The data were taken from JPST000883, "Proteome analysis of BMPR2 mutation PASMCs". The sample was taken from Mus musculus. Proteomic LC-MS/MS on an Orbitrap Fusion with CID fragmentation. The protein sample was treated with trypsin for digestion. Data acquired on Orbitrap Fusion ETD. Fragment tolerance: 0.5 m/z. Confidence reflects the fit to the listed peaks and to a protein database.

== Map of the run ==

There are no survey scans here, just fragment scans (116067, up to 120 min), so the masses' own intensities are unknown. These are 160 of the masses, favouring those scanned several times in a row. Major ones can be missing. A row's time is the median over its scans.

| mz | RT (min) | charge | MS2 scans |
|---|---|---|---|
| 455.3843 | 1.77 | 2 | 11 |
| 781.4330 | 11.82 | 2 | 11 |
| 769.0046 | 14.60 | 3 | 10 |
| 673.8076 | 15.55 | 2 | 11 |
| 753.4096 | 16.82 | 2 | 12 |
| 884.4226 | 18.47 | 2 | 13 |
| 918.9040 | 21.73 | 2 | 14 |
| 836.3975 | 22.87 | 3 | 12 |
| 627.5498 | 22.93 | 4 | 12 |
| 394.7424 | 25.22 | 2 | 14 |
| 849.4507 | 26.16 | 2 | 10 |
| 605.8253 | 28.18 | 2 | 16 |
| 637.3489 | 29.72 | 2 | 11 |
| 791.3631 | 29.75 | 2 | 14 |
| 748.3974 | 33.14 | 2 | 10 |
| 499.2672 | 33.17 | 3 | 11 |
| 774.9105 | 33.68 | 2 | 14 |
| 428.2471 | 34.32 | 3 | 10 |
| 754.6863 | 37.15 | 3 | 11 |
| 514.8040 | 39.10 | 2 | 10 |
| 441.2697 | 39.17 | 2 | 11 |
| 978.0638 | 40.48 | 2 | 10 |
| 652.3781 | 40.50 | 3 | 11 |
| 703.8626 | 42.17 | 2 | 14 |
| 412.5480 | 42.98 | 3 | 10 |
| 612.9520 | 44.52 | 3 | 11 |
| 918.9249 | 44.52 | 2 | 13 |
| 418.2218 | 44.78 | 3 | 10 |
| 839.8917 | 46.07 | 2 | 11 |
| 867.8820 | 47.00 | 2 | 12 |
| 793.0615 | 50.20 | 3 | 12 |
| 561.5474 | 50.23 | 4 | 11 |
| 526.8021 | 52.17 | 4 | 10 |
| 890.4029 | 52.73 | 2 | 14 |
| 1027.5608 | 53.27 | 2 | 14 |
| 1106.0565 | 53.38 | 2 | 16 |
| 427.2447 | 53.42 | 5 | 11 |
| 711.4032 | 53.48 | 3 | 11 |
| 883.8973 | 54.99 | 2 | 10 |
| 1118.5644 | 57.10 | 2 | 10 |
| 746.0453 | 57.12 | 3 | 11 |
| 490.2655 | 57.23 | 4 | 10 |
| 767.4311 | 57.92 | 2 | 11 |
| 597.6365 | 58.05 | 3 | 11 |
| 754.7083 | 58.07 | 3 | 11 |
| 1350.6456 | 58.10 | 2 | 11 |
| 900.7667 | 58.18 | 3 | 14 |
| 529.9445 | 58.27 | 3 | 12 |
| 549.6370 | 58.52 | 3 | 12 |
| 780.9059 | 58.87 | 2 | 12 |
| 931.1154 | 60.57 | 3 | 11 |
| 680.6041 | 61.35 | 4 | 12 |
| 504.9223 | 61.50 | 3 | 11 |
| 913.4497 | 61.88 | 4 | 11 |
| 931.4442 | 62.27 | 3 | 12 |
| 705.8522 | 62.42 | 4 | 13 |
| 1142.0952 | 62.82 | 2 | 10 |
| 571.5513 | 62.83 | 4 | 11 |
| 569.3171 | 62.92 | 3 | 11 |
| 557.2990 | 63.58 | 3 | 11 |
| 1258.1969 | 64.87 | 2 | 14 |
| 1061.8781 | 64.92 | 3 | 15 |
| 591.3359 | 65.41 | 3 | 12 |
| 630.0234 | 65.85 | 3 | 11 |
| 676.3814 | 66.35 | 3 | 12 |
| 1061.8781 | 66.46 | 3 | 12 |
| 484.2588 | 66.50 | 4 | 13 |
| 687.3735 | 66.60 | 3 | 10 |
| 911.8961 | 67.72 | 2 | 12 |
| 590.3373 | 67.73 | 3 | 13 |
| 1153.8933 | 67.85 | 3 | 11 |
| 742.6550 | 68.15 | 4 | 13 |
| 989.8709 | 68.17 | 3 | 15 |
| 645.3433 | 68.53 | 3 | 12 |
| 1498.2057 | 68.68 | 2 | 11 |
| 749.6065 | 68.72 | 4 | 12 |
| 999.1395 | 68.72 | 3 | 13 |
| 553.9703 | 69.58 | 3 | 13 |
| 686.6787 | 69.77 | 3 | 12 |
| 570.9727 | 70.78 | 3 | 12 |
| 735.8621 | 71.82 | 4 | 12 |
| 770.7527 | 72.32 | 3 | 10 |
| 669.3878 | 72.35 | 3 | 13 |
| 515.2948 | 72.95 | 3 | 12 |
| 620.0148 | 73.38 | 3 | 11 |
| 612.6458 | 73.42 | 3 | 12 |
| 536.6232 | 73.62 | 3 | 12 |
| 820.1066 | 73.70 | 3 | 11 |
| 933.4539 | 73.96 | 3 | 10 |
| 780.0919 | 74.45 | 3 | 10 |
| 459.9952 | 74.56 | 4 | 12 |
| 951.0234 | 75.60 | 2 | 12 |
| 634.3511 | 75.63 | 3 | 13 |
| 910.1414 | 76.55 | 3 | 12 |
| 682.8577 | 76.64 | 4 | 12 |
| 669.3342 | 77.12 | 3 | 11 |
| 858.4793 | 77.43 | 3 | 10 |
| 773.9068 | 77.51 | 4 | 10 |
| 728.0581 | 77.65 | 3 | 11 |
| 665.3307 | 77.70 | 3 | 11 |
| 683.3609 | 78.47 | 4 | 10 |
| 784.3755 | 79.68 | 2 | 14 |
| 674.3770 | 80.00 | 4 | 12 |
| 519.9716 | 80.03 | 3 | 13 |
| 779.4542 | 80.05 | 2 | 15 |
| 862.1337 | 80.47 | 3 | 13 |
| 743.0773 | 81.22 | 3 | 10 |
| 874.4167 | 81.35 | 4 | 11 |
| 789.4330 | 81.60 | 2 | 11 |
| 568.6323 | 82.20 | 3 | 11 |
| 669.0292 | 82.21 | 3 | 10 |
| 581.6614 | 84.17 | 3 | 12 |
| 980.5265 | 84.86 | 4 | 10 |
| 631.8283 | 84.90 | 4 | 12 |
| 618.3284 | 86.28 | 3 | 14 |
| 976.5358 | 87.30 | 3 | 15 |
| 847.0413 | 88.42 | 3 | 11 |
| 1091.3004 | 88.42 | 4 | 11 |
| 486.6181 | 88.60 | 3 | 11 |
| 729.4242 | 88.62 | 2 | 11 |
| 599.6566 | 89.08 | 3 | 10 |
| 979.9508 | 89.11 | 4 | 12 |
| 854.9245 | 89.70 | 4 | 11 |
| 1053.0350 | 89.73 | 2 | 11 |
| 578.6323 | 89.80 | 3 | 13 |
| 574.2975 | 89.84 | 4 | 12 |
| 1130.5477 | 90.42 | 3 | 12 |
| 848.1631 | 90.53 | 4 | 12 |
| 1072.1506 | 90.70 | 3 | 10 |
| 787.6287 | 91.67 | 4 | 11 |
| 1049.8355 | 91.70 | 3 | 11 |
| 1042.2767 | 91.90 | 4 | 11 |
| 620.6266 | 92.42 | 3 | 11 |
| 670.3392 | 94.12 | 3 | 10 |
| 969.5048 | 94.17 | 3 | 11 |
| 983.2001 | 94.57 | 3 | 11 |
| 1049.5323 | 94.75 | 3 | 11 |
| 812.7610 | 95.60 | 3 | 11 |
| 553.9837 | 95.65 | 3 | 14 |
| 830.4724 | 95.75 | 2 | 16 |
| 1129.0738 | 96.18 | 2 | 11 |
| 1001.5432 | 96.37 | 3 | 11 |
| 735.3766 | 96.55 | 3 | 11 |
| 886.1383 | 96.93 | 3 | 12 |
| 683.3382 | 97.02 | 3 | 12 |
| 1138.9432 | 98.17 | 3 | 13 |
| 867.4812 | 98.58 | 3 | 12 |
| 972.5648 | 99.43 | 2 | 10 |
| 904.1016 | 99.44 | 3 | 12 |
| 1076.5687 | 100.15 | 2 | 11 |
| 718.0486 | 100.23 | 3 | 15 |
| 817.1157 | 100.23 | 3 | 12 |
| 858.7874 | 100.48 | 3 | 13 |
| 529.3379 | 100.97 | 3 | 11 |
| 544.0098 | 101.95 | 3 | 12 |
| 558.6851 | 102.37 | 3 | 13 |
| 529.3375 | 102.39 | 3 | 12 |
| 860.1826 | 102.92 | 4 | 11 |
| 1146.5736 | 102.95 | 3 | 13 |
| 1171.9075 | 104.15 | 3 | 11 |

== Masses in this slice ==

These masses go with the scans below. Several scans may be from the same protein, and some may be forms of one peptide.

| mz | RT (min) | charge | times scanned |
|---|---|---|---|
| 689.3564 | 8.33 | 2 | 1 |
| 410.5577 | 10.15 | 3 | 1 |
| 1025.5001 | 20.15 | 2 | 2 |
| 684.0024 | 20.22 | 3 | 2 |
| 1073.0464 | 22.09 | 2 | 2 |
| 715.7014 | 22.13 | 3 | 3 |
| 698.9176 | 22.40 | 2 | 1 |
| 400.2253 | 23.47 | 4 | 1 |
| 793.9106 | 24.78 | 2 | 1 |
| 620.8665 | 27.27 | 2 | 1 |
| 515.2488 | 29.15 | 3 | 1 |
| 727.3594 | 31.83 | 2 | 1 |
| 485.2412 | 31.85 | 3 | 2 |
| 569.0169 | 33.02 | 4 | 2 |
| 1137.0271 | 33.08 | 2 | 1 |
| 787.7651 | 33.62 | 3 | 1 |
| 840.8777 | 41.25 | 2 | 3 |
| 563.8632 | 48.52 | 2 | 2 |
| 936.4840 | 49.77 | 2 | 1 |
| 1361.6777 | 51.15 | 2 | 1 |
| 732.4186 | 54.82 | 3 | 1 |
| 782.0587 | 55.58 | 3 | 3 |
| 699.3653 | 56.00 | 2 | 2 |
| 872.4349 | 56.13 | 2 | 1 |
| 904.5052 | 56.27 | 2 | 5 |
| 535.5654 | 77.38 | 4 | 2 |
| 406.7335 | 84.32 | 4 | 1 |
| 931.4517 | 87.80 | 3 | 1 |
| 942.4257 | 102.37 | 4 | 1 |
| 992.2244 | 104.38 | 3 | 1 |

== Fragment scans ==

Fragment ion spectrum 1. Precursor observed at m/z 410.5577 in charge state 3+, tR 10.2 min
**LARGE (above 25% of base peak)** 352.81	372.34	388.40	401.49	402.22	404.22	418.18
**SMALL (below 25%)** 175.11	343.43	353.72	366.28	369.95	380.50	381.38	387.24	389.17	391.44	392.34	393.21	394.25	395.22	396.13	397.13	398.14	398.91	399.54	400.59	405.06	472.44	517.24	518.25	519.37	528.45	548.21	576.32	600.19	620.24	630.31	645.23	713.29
Top candidate: DREAQLVKDR (99%)
Peak identities: y1 at 175.11; b9+++ at 352.81; y9+++ at 372.34; y3 at 418.18; y4 at 517.24; b9++ at 528.45; b5 at 600.19; y5 at 630.31; b6 at 713.29

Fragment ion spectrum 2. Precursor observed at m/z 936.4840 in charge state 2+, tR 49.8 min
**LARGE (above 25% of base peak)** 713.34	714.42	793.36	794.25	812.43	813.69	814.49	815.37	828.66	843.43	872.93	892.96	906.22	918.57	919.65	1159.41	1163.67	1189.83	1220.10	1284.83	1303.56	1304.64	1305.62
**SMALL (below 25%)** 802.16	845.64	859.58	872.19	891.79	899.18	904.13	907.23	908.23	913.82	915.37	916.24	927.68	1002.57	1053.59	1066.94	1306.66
Top candidate: SEIDMNEIKVFYQKK (99%)
Peak identities: y5 at 713.34; y11++ at 714.42; b7-NH3 at 802.16; y6 at 812.43; y13++ at 828.66; y14++ at 892.96; b8-NH3 at 915.37; precursor-H2O++ at 927.68; y8 at 1053.59; b10 at 1159.41

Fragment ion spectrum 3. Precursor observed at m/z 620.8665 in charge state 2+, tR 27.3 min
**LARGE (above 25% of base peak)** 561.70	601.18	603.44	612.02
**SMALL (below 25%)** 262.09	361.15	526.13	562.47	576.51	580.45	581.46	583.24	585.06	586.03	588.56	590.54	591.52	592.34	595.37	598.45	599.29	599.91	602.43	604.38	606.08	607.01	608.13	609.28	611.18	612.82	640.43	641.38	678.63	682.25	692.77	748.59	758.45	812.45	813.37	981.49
Top candidate: ATQKGDPVAILK (90%)
Peak identities: b6-H2O at 583.24; b6 at 601.18; precursor-H2O++ at 612.02; y6 at 640.43; y6 13C at 641.38; y8 at 812.45; y8 13C at 813.37; b10 at 981.49

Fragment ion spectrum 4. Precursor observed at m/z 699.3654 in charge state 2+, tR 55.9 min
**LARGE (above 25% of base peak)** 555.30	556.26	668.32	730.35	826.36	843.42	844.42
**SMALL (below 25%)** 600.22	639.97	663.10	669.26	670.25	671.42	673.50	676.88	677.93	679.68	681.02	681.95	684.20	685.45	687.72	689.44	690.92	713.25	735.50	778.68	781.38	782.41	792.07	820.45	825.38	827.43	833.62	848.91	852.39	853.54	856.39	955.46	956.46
Top candidate: GLSNACALLPDPAR (90%)
Peak identities: y5 at 555.30; y5 13C at 556.26; b7-NH3 at 600.22; y6 at 668.32; y6 13C at 669.26; b8 at 730.35; y7 at 781.38; y7 13C at 782.41; b9-H2O at 825.38; b9-NH3 at 826.36; b9-NH3 13C at 827.43; b9 at 843.42; b9 13C at 844.42; y8 at 852.39; y9 at 955.46; y9 13C at 956.46

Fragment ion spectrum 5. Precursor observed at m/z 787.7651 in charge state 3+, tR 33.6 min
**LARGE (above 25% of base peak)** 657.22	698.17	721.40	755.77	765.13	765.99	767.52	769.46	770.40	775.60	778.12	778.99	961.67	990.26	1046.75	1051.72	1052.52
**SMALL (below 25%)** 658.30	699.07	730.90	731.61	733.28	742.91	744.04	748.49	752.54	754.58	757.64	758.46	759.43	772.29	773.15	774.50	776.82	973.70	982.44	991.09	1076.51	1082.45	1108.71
Top candidate: GLVLGPIHKNQKDEINETDLK (90%)
Peak identities: y18+++ at 698.17; y16++ or y8 at 961.67; y17++ at 990.26; y18++ at 1046.75; b19++ at 1051.72; y9 at 1076.51

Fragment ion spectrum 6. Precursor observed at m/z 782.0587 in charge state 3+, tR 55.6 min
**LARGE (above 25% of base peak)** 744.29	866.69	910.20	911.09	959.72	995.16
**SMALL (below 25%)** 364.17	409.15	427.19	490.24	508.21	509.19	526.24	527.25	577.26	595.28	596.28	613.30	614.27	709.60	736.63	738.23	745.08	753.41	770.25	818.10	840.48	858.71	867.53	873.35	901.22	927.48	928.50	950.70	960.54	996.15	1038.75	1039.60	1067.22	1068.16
Top candidate: GGPGSAVSPYPSFNVSSDVAALHK (90%)
Peak identities: b6-H2O at 409.15; b6 at 427.19; b7-H2O at 508.21; b7-H2O 13C at 509.19; b7 at 526.24; b7 13C at 527.25; b8-H2O at 595.28; b8-H2O 13C at 596.28; b8 at 613.30; b8 13C at 614.27; y14++ at 736.63; y22+++ or b16-H2O++ at 744.29; y7 at 753.41; y15++ at 818.10; y8 at 840.48; y16++ at 866.69; b10 at 873.35; y17++ at 910.20; y9 at 927.48; y9 13C at 928.50; y18++ at 959.72; y19++ at 995.16; y20++ at 1038.75; y21++ at 1067.22

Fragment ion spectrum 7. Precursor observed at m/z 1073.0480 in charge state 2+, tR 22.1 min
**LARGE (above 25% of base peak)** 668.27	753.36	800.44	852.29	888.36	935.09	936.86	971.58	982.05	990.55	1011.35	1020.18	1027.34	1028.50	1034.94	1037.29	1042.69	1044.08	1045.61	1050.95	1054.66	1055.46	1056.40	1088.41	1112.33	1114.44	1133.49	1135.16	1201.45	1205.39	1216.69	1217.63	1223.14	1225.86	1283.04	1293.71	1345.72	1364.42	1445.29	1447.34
Top candidate: MQASYRDHVKEVQQLQGK (90%)
Peak identities: y7 at 800.44; b7 at 852.29; b9 at 1088.41; b10 at 1216.69; b10 13C at 1217.63; y11 at 1293.71; b11 at 1345.72

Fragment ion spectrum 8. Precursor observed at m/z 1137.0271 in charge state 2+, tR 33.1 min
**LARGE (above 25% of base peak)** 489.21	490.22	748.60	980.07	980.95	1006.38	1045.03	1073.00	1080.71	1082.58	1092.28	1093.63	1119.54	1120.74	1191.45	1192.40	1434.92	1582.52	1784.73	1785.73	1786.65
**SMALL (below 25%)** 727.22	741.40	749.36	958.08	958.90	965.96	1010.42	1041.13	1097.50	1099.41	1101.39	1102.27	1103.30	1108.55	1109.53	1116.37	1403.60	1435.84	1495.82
Top candidate: LNMHMNVQNGKWESDPSGTK (90%)
Peak identities: y5 at 489.21; y5 13C at 490.22; b12++ at 727.22; b6 at 741.40; y17++ at 958.08; y9 at 1006.38; y19++ at 1080.71; b9 at 1082.58; y11 at 1191.45; y11 13C at 1192.40; b15 at 1784.73; b15 13C at 1785.73

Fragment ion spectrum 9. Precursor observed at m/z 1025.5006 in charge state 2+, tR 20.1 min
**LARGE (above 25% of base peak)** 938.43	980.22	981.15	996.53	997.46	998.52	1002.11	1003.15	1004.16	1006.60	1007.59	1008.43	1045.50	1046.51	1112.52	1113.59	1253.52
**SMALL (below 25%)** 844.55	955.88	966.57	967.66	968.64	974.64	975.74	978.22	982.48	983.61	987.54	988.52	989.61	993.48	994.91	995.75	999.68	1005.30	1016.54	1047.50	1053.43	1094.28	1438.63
Top candidate: LQEQLGKAEDGSSSKEGTSV (90%)
Peak identities: y10 at 938.43; b9 at 997.46; b9 13C at 998.52; precursor-H2O++ at 1016.54; y11 at 1053.43; b10 at 1112.52; b10 13C at 1113.59; y13 at 1253.52; y15 at 1438.63

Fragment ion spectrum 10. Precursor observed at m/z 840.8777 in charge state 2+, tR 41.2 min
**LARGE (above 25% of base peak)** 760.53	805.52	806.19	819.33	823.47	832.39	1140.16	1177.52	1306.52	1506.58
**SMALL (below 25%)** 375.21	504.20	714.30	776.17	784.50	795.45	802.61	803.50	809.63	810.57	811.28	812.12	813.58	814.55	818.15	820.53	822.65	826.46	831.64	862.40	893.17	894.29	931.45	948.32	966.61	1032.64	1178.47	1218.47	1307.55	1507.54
Top candidate: MSQVMREWEEAER (90%)
Peak identities: y3 at 375.21; y4 at 504.20; y6 at 819.33; precursor-H2O++ at 831.64; b7 at 862.40; y7 at 948.32; b9 at 1177.52; b9 13C at 1178.47; y9-NH3 at 1218.47; b10 at 1306.52; b10 13C at 1307.55; b12 at 1506.58; b12 13C at 1507.54

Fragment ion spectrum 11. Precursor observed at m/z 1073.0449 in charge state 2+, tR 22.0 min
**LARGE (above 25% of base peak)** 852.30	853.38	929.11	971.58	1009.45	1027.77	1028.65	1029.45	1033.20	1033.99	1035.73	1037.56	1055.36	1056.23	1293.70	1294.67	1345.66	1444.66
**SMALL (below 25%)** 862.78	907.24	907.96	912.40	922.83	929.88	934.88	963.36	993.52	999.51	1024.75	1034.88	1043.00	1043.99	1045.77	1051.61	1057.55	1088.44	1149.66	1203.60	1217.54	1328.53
Same precursor as scan 7 and at about the same time. Shared peaks include that scan's b7, b9, b11 and y11.
Top candidate: MQASYRDHVKEVQQLQGK (99%)
Peak identities: b7 at 852.30; b7 13C at 853.38; y8-NH3 at 912.40; b16++ at 971.58; y9 at 1057.55; b9 at 1088.44; y11 at 1293.70; y11 13C at 1294.67; b11-NH3 at 1328.53; b11 at 1345.66; b12 at 1444.66

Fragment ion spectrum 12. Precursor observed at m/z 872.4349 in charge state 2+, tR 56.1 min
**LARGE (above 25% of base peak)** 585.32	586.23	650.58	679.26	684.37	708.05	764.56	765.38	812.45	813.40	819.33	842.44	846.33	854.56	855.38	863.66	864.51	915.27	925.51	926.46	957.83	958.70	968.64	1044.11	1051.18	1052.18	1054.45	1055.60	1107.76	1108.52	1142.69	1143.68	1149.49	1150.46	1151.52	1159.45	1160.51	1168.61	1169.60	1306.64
Against scan 2, the neutral mass is about 128.10 Da lighter. Shifted by that mass, divided by the ion's charge: that scan's y5 to 585.32 (y4 here), y6 to 684.37 (y5 here), y8 to 925.51 (y7 here), y11++ to 650.58 (y10++ here), y13++ to 764.56 (y12++ here).
Top candidate: SEIDMNEIKVFYQK (99%)
Peak identities: y4 at 585.32; y10++ at 650.58; y5 at 684.37; y11++ at 708.05; y12++ at 764.56; y6 at 812.45; b7 at 819.33; precursor-H2O++ at 863.66; b8-NH3 at 915.27; y7 at 925.51; y7 13C at 926.46; y8 at 1054.45; y9 at 1168.61; b11 at 1306.64

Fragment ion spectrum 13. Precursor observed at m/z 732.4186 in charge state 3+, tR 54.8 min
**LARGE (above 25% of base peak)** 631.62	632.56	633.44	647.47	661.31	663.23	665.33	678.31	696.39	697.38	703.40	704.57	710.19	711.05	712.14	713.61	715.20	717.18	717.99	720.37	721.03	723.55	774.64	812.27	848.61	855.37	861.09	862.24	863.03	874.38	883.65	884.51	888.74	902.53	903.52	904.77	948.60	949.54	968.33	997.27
Top candidate: GSELLKKPPTLEPSMDIVLK (90%)
Peak identities: b12++ at 647.47; y13++ at 720.37; y15++ at 848.61; y8 at 902.53; y8 13C at 903.52

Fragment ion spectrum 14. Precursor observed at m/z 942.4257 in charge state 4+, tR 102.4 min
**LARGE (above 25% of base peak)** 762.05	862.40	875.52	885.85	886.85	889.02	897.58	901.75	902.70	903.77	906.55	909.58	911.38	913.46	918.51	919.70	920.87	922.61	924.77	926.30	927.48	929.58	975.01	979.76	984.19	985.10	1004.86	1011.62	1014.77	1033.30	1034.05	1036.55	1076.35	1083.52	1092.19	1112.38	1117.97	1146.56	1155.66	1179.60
Top candidate: FGSSEIYNIVEAFDEVEDSLC[+57.0215]VPQYNRDGEER (90%)
Peak identities: y7 at 875.52; y16++ at 984.19; b9 at 1011.62; y19++ at 1155.66

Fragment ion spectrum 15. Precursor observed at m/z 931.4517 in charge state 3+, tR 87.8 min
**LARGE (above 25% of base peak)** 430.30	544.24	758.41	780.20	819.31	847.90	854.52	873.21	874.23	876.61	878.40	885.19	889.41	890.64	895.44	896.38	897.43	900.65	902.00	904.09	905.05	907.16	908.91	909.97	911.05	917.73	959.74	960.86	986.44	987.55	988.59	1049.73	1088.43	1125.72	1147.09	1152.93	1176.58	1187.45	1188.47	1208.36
Top candidate: SEASEWEPTAVYFPLVLDDVNPSAR (90%)
Peak identities: y4 at 430.30; y5 at 544.24; y7 at 758.41; b7 at 819.31; b15++ at 854.52; b16++ at 904.09; y9 at 986.44; y18++ at 987.55; b10 at 1088.43; b11 at 1187.45; b11 13C at 1188.47

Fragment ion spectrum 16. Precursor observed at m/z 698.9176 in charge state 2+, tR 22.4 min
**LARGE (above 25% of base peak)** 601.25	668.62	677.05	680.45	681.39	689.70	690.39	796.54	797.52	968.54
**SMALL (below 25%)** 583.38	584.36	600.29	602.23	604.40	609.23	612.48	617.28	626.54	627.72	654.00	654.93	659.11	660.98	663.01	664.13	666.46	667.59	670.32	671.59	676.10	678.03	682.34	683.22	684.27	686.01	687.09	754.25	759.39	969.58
Compared with scan 3, this peptide measures about 156.10 Da heavier. Shared peaks include scan 3's b6. Shifted by that mass: scan 3's y6 to 796.54 (y7 here), y8 to 968.54 (y9 here).
Top candidate: ATQKGDPVAILKR (90%)
Peak identities: y5-NH3 or b6-H2O at 583.38; y5 at 600.29; b6 at 601.25; b6 13C at 602.23; precursor-H2O++ at 689.70; y7 at 796.54; y7 13C at 797.52; y9 at 968.54; y9 13C at 969.58

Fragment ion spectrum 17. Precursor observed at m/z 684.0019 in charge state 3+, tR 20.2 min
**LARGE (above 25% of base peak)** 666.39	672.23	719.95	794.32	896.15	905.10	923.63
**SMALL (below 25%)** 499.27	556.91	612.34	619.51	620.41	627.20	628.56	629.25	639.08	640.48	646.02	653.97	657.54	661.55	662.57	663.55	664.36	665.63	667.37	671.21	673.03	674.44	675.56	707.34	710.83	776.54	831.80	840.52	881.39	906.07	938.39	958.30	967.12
Top candidate: LQEQLGKAEDGSSSKEGTSV (99%)
Peak identities: b4 at 499.27; b10++ at 556.91; b5 at 612.34; y6 at 620.41; y13++ at 627.20; b12++ at 629.25; b13++ at 672.23; y7 at 707.34; y15++ at 719.95; y16++ at 776.54; y8 at 794.32; y17++ or a8 at 840.52; y9 at 881.39; y18-H2O++ at 896.15; y18++ at 905.10; b18++ at 923.63; y10 at 938.39; b19++ at 967.12

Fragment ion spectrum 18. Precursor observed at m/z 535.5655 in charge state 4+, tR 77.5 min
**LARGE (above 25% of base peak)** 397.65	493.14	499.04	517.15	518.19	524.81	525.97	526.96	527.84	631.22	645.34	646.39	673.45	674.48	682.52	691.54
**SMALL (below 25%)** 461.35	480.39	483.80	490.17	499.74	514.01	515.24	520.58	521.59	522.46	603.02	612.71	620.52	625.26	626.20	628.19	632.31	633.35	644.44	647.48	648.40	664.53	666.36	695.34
Top candidate: VAKVEPAVSSIVNSIQVLASK (90%)
Peak identities: b8++ at 397.65; y5 at 517.15; y6 at 645.34; y13++ at 673.45; b14++ at 691.54; b7 at 695.34

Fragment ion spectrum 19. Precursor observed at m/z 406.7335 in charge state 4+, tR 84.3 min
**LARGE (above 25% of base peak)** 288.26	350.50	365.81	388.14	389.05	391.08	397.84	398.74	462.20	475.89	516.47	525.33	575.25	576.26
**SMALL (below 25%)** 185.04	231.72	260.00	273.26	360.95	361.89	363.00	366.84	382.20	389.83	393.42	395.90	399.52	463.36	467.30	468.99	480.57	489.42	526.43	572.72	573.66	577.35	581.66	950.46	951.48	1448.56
Top candidate: ALTGHLEEVVLAMLK (99%)
Peak identities: b2 at 185.04; y4++ or b5-H2O++ at 231.72; y2 at 260.00; y5++ at 288.26; y3 at 391.08; y4 at 462.20; y4 13C at 463.36; b9++ at 475.89; y13+++ at 480.57; y9++ at 516.47; b10++ at 525.33; y10++ or b11-H2O++ at 572.72; y5 at 575.25; y5 13C at 576.26; b11++ at 581.66; b9 at 950.46; b9 13C at 951.48

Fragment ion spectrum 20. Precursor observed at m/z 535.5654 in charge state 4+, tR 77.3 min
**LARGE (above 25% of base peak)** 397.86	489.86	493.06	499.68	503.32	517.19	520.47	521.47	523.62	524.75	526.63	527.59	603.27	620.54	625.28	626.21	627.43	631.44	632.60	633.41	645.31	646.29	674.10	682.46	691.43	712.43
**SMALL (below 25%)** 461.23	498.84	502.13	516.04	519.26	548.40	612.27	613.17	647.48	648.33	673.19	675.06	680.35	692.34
Same precursor as scan 18 and at about the same time. Shared peaks include that scan's b14++, y5, y6 and y13++.
Top candidate: VAKVEPAVSSIVNSIQVLASK (90%)
Peak identities: y5 at 517.19; y6 at 645.31; y13++ at 673.19; b14++ at 691.43

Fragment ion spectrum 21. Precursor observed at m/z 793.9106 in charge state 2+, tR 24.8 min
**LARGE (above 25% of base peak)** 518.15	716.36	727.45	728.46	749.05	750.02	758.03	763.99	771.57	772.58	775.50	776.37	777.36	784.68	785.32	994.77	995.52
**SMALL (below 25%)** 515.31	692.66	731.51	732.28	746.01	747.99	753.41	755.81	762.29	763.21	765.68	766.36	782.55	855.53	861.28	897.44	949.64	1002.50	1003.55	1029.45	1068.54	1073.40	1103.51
Top candidate: MASGHTFQPDLVKR (99%)
Peak identities: y4 at 515.31; y6 at 727.45; precursor-H2O++ at 784.68; y7 at 855.53; y8 at 1002.50; y9 at 1103.51

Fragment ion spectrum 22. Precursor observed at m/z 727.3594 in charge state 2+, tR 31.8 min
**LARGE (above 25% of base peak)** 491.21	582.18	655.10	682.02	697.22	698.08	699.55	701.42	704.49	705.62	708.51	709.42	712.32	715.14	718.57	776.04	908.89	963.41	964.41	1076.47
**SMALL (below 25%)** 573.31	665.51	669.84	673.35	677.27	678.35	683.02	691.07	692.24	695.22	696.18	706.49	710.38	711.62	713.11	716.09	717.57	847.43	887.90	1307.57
Top candidate: TLSRDQFDIC[+57.0215]AK (99%)
Peak identities: y4 at 491.21; b5 at 573.31; a6 at 673.35; b6 at 701.42; precursor-H2O++ at 718.57; b8 at 963.41; b8 13C at 964.41; b9 at 1076.47; b11 at 1307.57

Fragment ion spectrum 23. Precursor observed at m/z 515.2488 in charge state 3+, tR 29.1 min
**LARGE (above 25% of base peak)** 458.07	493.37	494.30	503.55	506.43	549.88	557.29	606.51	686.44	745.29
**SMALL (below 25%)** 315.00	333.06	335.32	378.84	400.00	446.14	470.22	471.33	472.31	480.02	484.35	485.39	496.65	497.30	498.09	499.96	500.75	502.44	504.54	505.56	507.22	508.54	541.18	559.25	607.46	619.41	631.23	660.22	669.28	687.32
Top candidate: GDGSELLAGPGGSAAER (60%)
Peak identities: y4 or b5 at 446.14; y11++ at 493.37; b12++ at 506.43; y12++ or b13++ at 549.88; b6 at 559.25; y15++ at 686.44

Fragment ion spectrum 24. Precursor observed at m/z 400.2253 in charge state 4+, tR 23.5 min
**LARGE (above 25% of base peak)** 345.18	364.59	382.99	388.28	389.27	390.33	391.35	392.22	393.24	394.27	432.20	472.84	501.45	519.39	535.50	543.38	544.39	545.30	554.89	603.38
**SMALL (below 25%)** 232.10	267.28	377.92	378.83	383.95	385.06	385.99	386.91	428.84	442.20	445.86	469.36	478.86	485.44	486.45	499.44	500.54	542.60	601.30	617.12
Top candidate: RVHPALDTYIKER (95%)
Peak identities: b3 at 393.24; b3 13C at 394.27; y3 at 432.20; b8++ at 445.86; y8++ at 519.39; y9++ at 554.89; y10++ at 603.38

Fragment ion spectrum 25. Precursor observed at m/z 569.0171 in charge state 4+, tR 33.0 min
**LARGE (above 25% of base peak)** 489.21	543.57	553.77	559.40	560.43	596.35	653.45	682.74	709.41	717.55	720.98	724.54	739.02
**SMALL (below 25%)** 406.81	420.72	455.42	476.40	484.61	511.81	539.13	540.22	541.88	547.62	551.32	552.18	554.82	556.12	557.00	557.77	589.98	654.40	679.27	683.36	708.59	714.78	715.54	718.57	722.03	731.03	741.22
Top candidate: LNMHMNVQNGKWESDPSGTK (90%)
Peak identities: b7++ at 420.72; y5 at 489.21; b9++ at 541.88; y11++ at 596.35; y12++ at 653.45; y18+++ at 682.74; y13++ at 717.55; y19+++ at 720.98; b6 at 741.22

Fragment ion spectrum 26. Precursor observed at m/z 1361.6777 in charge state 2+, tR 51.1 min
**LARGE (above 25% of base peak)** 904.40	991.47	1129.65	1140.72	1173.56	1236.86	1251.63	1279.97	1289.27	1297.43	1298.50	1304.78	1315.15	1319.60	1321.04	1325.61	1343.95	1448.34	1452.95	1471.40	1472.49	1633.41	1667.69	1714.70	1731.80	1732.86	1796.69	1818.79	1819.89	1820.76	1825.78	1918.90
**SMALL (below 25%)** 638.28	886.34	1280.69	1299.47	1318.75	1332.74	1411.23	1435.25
Against scan 6, this peptide measures about 378.19 Da heavier. Moved by the same mass: scan 6's b7 to 904.40 (b10 here), b8 to 991.47 (b11 here), b10 to 1251.63 (b13 here).
Top candidate: SYKGGPGSAVSPYPSFNVSSDVAALHK (90%)
Peak identities: y6 at 638.28; b10-H2O at 886.34; b10 at 904.40; b11 at 991.47; y11 at 1140.72; y25++ at 1236.86; b13 at 1251.63; y16-NH3 at 1714.70; y16 at 1731.80; y16 13C at 1732.86; y17 at 1818.79; y17 13C at 1819.89

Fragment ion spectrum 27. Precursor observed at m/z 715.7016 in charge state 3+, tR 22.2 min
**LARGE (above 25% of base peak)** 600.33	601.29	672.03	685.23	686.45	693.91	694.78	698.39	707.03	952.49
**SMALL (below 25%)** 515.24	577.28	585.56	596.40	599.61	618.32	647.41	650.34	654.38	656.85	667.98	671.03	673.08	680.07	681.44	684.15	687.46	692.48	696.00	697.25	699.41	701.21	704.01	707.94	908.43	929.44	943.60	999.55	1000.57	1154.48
Top candidate: MQASYRDHVKEVQQLQGK (90%)
Peak identities: y11++ at 647.41; y6 at 701.21; y15++ at 908.43; y8 at 929.44; y16++ at 943.60

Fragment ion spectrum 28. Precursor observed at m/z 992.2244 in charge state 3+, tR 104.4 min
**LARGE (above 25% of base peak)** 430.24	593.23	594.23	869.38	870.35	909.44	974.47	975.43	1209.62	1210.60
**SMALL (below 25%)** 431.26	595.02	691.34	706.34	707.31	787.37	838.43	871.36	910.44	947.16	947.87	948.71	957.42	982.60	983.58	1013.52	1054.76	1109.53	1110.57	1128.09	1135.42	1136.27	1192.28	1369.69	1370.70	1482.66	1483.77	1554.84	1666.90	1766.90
Top candidate: MLDFAIFAVTFLLALVGAVLYLYPASR (99%)
Peak identities: y4 at 430.24; y4 13C at 431.26; y5 at 593.23; y5 13C at 594.23; b6 at 691.34; y6 at 706.34; b7 at 838.43; y7 at 869.38; y7 13C at 870.35; b8 at 909.44; b8 13C at 910.44; b18++ at 947.87; y8 at 982.60; b10 at 1109.53; b21++ at 1135.42; y11 at 1209.62; y11 13C at 1210.60; b12 at 1369.69; b13 at 1482.66; b13 13C at 1483.77; b15 at 1666.90

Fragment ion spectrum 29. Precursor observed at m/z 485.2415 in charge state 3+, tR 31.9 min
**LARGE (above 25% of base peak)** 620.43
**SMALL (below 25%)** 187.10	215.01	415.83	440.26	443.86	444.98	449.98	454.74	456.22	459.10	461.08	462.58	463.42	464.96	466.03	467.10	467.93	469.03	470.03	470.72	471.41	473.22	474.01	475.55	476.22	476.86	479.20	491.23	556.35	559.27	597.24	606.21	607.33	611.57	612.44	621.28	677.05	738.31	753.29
Top candidate: TLSRDQFDIC[+57.0215]AK (90%)
Peak identities: a2 at 187.10; b2 at 215.01; y4-H2O or b8-H2O++ at 473.22; y4 at 491.23; y5 at 606.21; y5 13C at 607.33; y10++ at 620.43; y6 at 753.29

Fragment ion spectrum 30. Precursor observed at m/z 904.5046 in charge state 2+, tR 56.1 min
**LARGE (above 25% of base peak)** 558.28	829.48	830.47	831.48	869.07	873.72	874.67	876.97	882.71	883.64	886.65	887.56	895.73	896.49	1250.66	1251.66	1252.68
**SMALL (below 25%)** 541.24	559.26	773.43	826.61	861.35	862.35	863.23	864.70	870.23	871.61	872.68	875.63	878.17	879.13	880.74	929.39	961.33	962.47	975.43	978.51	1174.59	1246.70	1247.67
Top candidate: RKGTDVNVFTTILTSR (60%)
Peak identities: b5-NH3 at 541.24; b5 at 558.28; b5 13C at 559.26; y7-H2O at 773.43; y15++ at 826.61; precursor-H2O++ at 895.73; y11 at 1250.66

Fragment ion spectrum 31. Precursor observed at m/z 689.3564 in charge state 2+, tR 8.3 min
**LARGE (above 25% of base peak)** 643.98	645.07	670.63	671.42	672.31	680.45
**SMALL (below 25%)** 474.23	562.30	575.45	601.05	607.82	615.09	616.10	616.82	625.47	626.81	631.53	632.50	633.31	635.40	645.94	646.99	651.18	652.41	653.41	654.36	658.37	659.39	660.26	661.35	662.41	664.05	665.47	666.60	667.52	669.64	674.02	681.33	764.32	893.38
Top candidate: ELNKEMASEKAK (90%)
Peak identities: y5 at 562.30; y6 at 633.31; precursor-H2O++ at 680.45; y7 at 764.32; y8 at 893.38

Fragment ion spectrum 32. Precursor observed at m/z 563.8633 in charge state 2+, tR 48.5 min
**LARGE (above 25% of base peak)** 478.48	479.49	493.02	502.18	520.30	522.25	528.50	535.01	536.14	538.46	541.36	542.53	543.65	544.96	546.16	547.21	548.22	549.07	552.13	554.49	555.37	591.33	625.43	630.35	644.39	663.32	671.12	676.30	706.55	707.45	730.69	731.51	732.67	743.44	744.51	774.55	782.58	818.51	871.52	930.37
Top candidate: AAIKLQELLK (99%)
Peak identities: y8++ at 493.02; y4 at 502.18; y9++ at 528.50; b6 at 625.43; y5 at 630.35; y6 at 743.44; y6 13C at 744.51; y7 at 871.52

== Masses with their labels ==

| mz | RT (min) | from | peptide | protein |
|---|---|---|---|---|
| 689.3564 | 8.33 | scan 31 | ELNKEMASEKAK | Rrbp1 |
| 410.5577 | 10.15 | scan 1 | DREAQLVKDR | Slc12a4 (or a close relative) |
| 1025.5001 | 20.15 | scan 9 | LQEQLGKAEDGSSSKEGTSV | Rrbp1 |
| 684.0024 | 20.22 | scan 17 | LQEQLGKAEDGSSSKEGTSV | Rrbp1 |
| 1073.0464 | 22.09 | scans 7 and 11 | MQASYRDHVKEVQQLQGK | Rrbp1 |
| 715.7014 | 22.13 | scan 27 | MQASYRDHVKEVQQLQGK | Rrbp1 |
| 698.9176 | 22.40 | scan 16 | ATQKGDPVAILKR | Rrbp1 |
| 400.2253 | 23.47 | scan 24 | RVHPALDTYIKER | Tex264 |
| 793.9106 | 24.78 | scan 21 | MASGHTFQPDLVKR | Aacs |
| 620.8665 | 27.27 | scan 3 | ATQKGDPVAILK | Rrbp1 |
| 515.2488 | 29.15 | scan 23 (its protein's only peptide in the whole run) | GDGSELLAGPGGSAAER (uncertain) | Prr12, if the peptide is right (rests on one peptide) |
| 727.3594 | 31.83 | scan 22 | TLSRDQFDIC[+57.0215]AK | Slc12a4 |
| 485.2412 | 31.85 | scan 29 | TLSRDQFDIC[+57.0215]AK | Slc12a4 |
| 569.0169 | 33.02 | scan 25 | LNMHMNVQNGKWESDPSGTK | App |
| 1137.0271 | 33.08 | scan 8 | LNMHMNVQNGKWESDPSGTK | App |
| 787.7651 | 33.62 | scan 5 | GLVLGPIHKNQKDEINETDLK | Slc3a2 |
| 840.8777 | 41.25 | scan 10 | MSQVMREWEEAER | App |
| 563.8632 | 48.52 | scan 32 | AAIKLQELLK | Rrbp1 |
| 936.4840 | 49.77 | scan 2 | SEIDMNEIKVFYQKK | Anxa1 |
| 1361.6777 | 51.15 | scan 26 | SYKGGPGSAVSPYPSFNVSSDVAALHK | Anxa1 |
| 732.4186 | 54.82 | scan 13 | GSELLKKPPTLEPSMDIVLK | Rrbp1 |
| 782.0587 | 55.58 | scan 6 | GGPGSAVSPYPSFNVSSDVAALHK | Anxa1 |
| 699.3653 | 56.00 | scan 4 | GLSNACALLPDPAR | Psap |
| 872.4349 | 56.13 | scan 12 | SEIDMNEIKVFYQK | Anxa1 |
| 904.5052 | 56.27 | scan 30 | RKGTDVNVFTTILTSR (uncertain) | Anxa1, if the peptide is right |
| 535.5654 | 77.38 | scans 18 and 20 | VAKVEPAVSSIVNSIQVLASK | Rrbp1 |
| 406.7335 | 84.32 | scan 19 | ALTGHLEEVVLAMLK | Anxa1 |
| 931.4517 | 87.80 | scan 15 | SEASEWEPTAVYFPLVLDDVNPSAR | Ddr2 |
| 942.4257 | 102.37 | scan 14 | FGSSEIYNIVEAFDEVEDSLC[+57.0215]VPQYNRDGEER | Aacs |
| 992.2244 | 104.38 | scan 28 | MLDFAIFAVTFLLALVGAVLYLYPASR | Cyp20a1 |

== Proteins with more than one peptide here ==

- Scans 1, 22 and 29: 2 peptides of Solute carrier family 12 member 4 (Slc12a4, Q9JIS8). These scans cover residues 314-325 and 947-956 of its 1085 residues. 1 of the peptides could also come from a close relative.
- Scans 2, 6, 12, 19 and 26: 5 peptides of Annexin A1 (Anxa1, P10107). These scans cover residues 27-53, 99-113 and 304-318 of its 346 residues. Scan 30 may belong here too.
- Scans 3, 7, 9, 11, 13, 16, 17, 18, 20, 27, 31 and 32: 8 peptides of Ribosome-binding protein 1 (Rrbp1, Q99PL5). These scans cover residues 146-166, 891-903, 928-939, 965-982, 1293-1312, 1561-1570 and 1586-1605 of its 1605 residues.
- Scans 8, 10 and 25: 2 peptides of Amyloid-beta precursor protein (App, P12023). These scans cover residues 41-60 and 406-418 of its 770 residues.
- Scans 14 and 21: 2 peptides of Acetoacetyl-CoA synthetase (Aacs, Q9D2R0). These scans cover residues 551-582 and 589-602 of its 672 residues.